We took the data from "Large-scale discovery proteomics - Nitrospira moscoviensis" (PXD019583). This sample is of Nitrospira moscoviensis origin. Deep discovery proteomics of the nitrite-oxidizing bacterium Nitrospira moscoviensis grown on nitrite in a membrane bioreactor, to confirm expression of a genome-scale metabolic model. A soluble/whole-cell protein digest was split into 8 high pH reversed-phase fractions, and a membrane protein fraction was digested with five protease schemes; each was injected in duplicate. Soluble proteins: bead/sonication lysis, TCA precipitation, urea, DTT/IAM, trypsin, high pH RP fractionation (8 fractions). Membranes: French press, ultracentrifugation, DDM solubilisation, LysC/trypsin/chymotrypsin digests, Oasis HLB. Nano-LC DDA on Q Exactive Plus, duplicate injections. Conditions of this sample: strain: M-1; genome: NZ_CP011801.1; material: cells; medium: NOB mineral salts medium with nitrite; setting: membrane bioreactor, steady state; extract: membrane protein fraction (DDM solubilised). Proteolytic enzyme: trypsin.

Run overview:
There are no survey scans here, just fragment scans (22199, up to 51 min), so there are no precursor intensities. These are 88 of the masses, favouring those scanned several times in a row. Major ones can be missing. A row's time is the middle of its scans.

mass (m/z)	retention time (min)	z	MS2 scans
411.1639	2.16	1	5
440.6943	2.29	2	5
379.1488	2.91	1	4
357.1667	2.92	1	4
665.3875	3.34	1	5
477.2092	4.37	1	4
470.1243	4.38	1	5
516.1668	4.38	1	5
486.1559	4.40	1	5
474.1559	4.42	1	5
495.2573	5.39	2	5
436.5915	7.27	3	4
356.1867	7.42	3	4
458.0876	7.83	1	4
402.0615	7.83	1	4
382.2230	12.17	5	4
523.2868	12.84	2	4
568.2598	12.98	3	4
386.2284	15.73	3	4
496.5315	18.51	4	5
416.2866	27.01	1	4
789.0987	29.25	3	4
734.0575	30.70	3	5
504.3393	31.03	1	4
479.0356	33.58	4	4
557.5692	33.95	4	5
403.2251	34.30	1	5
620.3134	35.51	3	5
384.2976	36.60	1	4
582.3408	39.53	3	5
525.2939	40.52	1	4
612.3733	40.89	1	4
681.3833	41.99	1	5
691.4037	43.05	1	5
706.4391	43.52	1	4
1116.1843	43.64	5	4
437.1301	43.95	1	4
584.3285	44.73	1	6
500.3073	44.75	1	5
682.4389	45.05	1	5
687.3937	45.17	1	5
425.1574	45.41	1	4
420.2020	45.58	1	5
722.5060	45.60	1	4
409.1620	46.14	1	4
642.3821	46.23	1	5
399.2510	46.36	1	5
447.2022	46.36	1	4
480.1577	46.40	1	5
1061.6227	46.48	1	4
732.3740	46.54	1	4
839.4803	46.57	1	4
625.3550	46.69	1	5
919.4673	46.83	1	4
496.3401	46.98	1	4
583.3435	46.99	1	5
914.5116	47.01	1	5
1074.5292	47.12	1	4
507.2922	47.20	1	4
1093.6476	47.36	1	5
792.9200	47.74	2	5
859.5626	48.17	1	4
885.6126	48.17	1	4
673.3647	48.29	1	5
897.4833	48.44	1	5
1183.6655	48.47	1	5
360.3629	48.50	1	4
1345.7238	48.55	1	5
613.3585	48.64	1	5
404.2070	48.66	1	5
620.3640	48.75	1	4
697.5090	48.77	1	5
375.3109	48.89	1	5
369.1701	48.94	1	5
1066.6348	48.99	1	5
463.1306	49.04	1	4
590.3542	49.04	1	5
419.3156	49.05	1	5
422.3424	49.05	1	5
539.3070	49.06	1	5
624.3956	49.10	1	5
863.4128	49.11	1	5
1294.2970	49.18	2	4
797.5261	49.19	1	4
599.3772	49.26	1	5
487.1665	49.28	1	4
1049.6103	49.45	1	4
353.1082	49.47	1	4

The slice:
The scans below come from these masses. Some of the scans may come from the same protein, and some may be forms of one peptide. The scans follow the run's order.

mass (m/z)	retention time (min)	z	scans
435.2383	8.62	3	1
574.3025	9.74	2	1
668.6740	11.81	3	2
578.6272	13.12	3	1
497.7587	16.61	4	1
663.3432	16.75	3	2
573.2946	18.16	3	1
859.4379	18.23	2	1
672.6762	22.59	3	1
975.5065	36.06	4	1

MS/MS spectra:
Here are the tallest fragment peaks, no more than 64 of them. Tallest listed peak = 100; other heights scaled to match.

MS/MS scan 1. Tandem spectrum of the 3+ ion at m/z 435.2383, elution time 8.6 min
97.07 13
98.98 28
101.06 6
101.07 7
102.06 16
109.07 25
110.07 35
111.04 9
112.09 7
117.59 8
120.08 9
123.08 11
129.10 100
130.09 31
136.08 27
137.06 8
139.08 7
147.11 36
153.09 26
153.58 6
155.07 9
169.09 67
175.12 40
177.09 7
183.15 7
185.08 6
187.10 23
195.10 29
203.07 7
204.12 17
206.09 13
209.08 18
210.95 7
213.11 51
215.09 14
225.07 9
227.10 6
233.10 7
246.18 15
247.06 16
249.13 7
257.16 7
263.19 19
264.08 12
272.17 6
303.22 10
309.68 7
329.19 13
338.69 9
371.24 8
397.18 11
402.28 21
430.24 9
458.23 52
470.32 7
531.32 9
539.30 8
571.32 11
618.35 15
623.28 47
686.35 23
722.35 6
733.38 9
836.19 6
Leading candidate: RTAELDSEVKR [very strong]
Ion assignments:
102.06 E immonium
112.09 R-NH3 immonium
175.12 y1
257.16 y4-H2O^2+
303.22 y2
309.68 y5^2+
329.19 b3
402.28 y3
430.24 a4
458.23 b4
531.32 y4
571.32 b5
618.35 y5
686.35 b6
733.38 y6

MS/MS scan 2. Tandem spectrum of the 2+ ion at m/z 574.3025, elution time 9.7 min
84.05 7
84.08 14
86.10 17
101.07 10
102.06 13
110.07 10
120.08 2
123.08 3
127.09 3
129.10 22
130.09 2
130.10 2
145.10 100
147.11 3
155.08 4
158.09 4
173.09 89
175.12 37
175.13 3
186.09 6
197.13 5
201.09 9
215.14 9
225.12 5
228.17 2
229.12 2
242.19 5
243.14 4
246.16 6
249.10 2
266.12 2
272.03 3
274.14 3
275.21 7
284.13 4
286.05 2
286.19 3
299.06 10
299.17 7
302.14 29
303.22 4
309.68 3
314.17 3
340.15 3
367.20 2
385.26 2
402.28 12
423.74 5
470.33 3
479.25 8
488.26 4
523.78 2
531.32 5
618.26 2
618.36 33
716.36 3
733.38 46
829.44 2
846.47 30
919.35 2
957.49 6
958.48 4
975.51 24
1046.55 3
Relative to scan 1, this peptide measures about 156.10 Da lighter. Shared peaks include scan 1's y1, y2, y3, y4, y5, y5^2+ and y6. Shifted by that mass: that scan's b3 to 173.09 (b2 here), b4 to 302.14 (b3 here).
Leading candidate: TAELDSEVKR [very strong]
Ion assignments:
84.05 E-H2O immonium
84.08 K-NH3 immonium
86.10 L/I immonium
102.06 E immonium
145.10 a2
155.08 b2-H2O
158.09 y1-NH3
173.09 b2
175.12 y1
201.09 int. AE
215.14 int. EL-CO
225.12 int. EL-H2O
228.17 int. VK
229.12 int. LD
243.14 int. EL
274.14 a3
284.13 b3-H2O
286.19 y2-NH3
302.14 b3
303.22 y2
309.68 y5^2+
314.17 int. AEL
367.20 y6^2+
385.26 y3-NH3
402.28 y3
423.74 y7^2+
479.25 y8-H2O^2+
488.26 y8^2+
523.78 y9^2+
531.32 y4
618.36 y5
716.36 y6-NH3
733.38 y6
829.44 y7-NH3
846.47 y7
958.48 y8-NH3
975.51 y8
1046.55 y9

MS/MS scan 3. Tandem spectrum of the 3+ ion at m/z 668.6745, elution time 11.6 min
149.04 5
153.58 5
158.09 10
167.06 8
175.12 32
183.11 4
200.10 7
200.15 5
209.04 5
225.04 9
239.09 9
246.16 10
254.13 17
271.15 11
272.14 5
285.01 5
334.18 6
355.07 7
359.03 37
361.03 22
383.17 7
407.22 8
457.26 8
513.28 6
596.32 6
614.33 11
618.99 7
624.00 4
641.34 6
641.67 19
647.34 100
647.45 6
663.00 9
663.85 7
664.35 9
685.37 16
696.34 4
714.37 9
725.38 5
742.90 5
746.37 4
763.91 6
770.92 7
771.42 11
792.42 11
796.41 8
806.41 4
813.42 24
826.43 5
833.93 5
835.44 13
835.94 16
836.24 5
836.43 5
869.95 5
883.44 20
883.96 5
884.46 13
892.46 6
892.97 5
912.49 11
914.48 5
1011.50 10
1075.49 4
Leading candidate: NRELTAQVQSAREQM(ox)AR [very strong]
Ion assignments:
158.09 y1-NH3
175.12 y1
246.16 y2
254.13 b2-NH3
271.15 b2
334.18 b6-H2O^2+
383.17 b3-NH3
407.22 b7^2+
457.26 y4-CH4SO
513.28 b4
596.32 b5-H2O
614.33 b5
647.34 prec-CH4SO^3+
663.00 prec-NH3^3+
685.37 b6
714.37 y13-CH4SO^2+
746.37 y13^2+
806.41 b14^2+
813.42 b7
912.49 b8

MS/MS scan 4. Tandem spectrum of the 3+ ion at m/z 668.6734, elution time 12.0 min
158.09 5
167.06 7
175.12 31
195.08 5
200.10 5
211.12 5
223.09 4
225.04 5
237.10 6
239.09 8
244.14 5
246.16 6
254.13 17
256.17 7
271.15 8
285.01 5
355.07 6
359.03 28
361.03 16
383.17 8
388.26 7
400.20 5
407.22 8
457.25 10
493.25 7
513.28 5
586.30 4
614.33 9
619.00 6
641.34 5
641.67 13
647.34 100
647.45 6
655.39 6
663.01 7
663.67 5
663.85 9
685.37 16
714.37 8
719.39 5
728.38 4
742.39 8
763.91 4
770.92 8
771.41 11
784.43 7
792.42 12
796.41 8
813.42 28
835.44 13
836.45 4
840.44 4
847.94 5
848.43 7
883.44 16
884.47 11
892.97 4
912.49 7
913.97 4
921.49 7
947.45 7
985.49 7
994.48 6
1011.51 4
The same precursor as scan 3 and at about the same time. Recurring here: that scan's b4, b5, b6, b7, b7^2+, b8, y1 and y2.
Leading candidate: NRELTAQVQSAREQM(ox)AR [very strong]
Ion assignments:
158.09 y1-NH3
175.12 y1
246.16 y2
254.13 b2-NH3
271.15 b2
383.17 b3-NH3
400.20 b3
407.22 b7^2+
457.25 y4-CH4SO
513.28 b4
586.30 y5-CH4SO
614.33 b5
647.34 prec-CH4SO^3+
663.01 prec-NH3^3+
685.37 b6
742.39 b13^2+
796.41 b7-NH3
813.42 b7
912.49 b8
947.45 y8-NH3

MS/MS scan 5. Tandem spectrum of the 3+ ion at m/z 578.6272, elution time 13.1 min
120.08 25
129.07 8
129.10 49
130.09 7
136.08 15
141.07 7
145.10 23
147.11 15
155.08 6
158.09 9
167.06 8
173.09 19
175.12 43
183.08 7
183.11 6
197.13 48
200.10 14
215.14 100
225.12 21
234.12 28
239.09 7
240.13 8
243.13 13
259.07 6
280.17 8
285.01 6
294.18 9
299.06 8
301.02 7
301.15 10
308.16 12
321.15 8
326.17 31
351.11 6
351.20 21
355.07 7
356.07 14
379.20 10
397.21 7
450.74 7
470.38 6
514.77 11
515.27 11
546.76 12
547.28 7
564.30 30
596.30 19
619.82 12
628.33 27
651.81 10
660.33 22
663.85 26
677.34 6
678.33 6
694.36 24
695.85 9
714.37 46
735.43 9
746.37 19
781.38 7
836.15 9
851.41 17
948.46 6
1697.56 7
Relative to scan 3, this peptide measures about 270.14 Da lighter. Recurring here: scan 3's y1 and y13^2+. Shifted by that mass: that scan's b4 to 243.13 (b2 here).
Leading candidate: ELTAQVQSAREQM(ox)AR [strong]
Ion assignments:
158.09 y1-NH3
175.12 y1
215.14 a2
225.12 b2-H2O
243.13 b2
301.15 int. TAQ
326.17 b3-H2O
397.21 b4-H2O
596.30 y10^2+
628.33 y11-CH4SO^2+
651.81 y11-NH3^2+
660.33 y11^2+
663.85 y12-CH4SO^2+
695.85 y12^2+
714.37 y13-CH4SO^2+
746.37 y13^2+

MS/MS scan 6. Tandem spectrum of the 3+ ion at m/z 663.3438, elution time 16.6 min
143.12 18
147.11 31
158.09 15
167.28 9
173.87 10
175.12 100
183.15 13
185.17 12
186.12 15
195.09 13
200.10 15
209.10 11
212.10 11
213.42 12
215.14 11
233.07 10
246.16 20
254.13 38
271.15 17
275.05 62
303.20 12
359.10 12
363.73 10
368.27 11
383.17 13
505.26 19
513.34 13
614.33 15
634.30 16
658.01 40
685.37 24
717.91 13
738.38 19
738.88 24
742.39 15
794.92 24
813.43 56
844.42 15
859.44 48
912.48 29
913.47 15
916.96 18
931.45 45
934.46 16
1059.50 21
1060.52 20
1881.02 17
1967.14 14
Against scan 4, this peptide measures about 15.99 Da lighter. Shared peaks include scan 4's b2, b5, b6, b7, b8, b13^2+, y1 and y2.
Leading candidate: NRELTAQVQSAREQMAR [very strong]
Ion assignments:
158.09 y1-NH3
175.12 y1
200.10 int. AQ
215.14 int. LT
246.16 y2
254.13 b2-NH3
271.15 b2
383.17 b3-NH3
505.26 y4
614.33 b5
634.30 y5
685.37 b6
738.38 y13^2+
738.88 y13^2+ 13C
742.39 b13^2+
794.92 y14^2+
813.43 b7
844.42 y7-NH3
859.44 y15^2+
912.48 b8
931.45 y8-NH3
1059.50 y9-NH3

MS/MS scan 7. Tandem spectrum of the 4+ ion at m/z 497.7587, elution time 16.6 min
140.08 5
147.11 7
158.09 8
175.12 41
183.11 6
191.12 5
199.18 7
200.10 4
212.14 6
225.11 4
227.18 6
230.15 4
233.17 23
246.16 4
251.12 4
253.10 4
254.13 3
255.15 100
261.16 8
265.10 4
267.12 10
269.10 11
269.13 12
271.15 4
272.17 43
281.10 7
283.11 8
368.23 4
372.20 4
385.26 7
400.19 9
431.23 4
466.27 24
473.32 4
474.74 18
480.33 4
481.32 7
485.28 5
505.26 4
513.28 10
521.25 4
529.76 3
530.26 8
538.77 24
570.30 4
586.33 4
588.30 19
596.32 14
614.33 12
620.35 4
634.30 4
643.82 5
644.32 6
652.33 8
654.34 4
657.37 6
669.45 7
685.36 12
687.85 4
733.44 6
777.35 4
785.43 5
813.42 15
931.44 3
The same neutral mass as scan 6, at another charge and at about the same time. The peaks in common include scan 6's b2, b5, b6, b7, y1, y2, y4 and y5.
Leading candidate: NRELTAQVQSAREQMAR [very strong]
Ion assignments:
158.09 y1-NH3
175.12 y1
246.16 y2
254.13 b2-NH3
271.15 b2
372.20 a3
400.19 b3
431.23 y7^2+
474.74 y8^2+
485.28 a4
505.26 y4
513.28 b4
529.76 y9-H2O^2+
530.26 y9-NH3^2+
538.77 y9^2+
586.33 a5
588.30 y10^2+
596.32 b5-H2O
614.33 b5
634.30 y5
643.82 y11-NH3^2+
644.32 y11-NH3^2+ 13C
652.33 y11^2+
657.37 a6
685.36 b6
687.85 y12^2+
785.43 a7
813.42 b7
931.44 y8-NH3

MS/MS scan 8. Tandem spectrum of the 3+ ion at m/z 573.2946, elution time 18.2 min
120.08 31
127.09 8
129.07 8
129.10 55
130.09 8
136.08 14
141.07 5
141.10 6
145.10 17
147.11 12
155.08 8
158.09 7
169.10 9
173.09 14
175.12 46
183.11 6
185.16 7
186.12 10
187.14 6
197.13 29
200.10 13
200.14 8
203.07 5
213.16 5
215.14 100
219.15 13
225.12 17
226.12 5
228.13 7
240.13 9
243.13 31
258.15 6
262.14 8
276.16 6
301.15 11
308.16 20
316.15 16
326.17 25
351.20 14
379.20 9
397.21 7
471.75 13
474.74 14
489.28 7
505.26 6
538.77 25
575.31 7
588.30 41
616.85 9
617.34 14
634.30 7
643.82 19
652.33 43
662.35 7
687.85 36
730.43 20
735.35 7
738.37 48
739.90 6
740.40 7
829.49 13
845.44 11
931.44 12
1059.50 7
Against scan 5, the neutral mass is about 16.00 Da lighter. The peaks in common include scan 5's b2 and y1. Shifted by that mass, divided by the ion's charge: scan 5's y10^2+ to 588.30, y11^2+ to 652.33, y12^2+ to 687.85, y13^2+ to 738.37.
Leading candidate: ELTAQVQSAREQMAR [very strong]
Ion assignments:
145.10 int. TA-CO
155.08 int. TA-H2O
158.09 y1-NH3
173.09 int. TA
175.12 y1
200.10 int. AQ
200.14 int. QV-CO
215.14 a2
225.12 b2-H2O
228.13 int. QV
243.13 b2
301.15 int. TAQ
326.17 b3-H2O
397.21 b4-H2O
474.74 y8^2+
505.26 y4
538.77 y9^2+
588.30 y10^2+
634.30 y5
643.82 y11-NH3^2+
652.33 y11^2+
687.85 y12^2+
738.37 y13^2+
931.44 y8-NH3
1059.50 y9-NH3

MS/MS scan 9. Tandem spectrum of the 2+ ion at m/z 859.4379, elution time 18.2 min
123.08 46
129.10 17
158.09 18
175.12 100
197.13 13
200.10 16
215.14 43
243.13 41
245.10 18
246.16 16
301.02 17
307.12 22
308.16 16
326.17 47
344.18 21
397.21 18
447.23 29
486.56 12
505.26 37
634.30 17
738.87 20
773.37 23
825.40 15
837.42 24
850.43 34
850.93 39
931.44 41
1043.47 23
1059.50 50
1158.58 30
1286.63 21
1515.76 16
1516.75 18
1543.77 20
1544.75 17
The same neutral mass as scan 8, in a different charge state and at about the same time. Recurring here: that scan's b2, y1, y4 and y5.
Leading candidate: ELTAQVQSAREQMAR [strong]
Ion assignments:
158.09 y1-NH3
175.12 y1
200.10 int. AQ
215.14 a2
243.13 b2
246.16 y2
326.17 b3-H2O
344.18 b3
397.21 b4-H2O
505.26 y4
634.30 y5
773.37 y6-NH3
850.43 prec-H2O^2+
850.93 prec-NH3^2+
931.44 y8-NH3
1059.50 y9-NH3
1158.58 y10-NH3
1286.63 y11-NH3
1515.76 a14
1516.75 a14 13C
1543.77 b14

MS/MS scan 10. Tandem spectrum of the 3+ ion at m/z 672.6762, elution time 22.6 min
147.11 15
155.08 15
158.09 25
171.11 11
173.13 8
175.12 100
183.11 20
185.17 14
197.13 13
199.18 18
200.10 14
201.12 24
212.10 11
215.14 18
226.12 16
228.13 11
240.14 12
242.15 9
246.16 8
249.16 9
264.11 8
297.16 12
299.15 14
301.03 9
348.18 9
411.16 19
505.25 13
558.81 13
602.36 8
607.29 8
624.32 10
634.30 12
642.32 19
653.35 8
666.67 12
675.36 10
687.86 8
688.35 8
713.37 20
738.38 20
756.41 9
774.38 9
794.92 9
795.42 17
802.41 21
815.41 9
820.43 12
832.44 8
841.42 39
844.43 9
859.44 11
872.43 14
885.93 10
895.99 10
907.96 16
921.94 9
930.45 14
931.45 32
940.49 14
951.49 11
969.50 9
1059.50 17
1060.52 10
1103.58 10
Relative to scan 6, the neutral mass is about 28.00 Da heavier. The peaks in common include scan 6's y1, y2, y4, y5, y13^2+, y14^2+ and y15^2+. Moved by the same mass: scan 6's b2 to 299.15, b5 to 642.32, b6 to 713.37, b7 to 841.42, b8 to 940.49.
Leading candidate: (fo)-NRELTAQVQSAREQMAR [strong]
Ion assignments:
158.09 y1-NH3
175.12 y1
197.13 int. LT-H2O
200.10 int. AQ
215.14 int. LT
228.13 int. QV
246.16 y2
299.15 b2
348.18 b6-H2O^2+
411.16 b3-NH3
505.25 y4
624.32 b5-H2O
634.30 y5
642.32 b5
666.67 prec-H2O^3+
687.86 y12^2+
713.37 b6
738.38 y13^2+
794.92 y14^2+
795.42 y14^2+ 13C
841.42 b7
859.44 y15^2+
885.93 b15^2+
930.45 y8-H2O
931.45 y8-NH3
940.49 b8
1059.50 y9-NH3

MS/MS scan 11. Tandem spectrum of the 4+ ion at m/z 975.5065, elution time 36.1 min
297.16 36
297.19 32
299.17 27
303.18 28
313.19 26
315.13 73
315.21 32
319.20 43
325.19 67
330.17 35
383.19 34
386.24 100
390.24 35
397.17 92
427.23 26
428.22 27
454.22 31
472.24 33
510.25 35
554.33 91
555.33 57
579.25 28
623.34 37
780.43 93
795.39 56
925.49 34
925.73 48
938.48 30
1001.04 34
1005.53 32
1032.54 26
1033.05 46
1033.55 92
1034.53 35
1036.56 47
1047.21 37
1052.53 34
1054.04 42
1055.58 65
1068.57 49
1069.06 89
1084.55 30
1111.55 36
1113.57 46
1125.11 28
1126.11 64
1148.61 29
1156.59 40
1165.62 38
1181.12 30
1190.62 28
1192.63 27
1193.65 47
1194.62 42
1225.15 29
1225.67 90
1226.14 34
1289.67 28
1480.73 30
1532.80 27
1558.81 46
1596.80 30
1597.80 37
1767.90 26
Leading candidate: QAPPSDLLGDLSGLQADLPKDLTPKDTPSM(ox)PEPAPAAK at M+1 [weak]
Ion assignments:
297.16 b3
386.24 y4
554.33 y6
579.25 b6-NH3
780.43 y8
925.49 y36^4+
925.73 y36^4+ 13C
1054.04 y20^2+
1111.55 y11

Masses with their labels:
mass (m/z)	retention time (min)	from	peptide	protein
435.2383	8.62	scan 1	RTAELDSEVKR	LysM domain-containing protein (A0A0K2GCW8)
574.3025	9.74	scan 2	TAELDSEVKR	LysM domain-containing protein (A0A0K2GCW8)
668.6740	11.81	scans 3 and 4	NRELTAQVQSAREQM(ox)AR	LysM domain-containing protein (A0A0K2GCW8)
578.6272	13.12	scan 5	ELTAQVQSAREQM(ox)AR	LysM domain-containing protein (A0A0K2GCW8)
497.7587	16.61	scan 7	NRELTAQVQSAREQMAR	LysM domain-containing protein (A0A0K2GCW8)
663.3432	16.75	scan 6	NRELTAQVQSAREQMAR	LysM domain-containing protein (A0A0K2GCW8)
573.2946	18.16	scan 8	ELTAQVQSAREQMAR	LysM domain-containing protein (A0A0K2GCW8)
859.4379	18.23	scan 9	ELTAQVQSAREQMAR	LysM domain-containing protein (A0A0K2GCW8)
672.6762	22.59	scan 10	(fo)-NRELTAQVQSAREQMAR	LysM domain-containing protein (A0A0K2GCW8)
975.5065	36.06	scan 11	QAPPSDLLGDLSGLQADLPKDLTPKDTPSM(ox)PEPAPAAK at M+1 (uncertain)	LysM domain-containing protein (A0A0K2GCW8), if the peptide is right

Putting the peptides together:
- Scans 1, 2, 3, 4, 5, 6, 7, 8, 9 and 10: 4 peptides of LysM domain-containing protein (NITMOv2_2298, A0A0K2GCW8). These scans cover residues 59-69 and 81-97 of its 218 residues. Scan 11 may belong here too.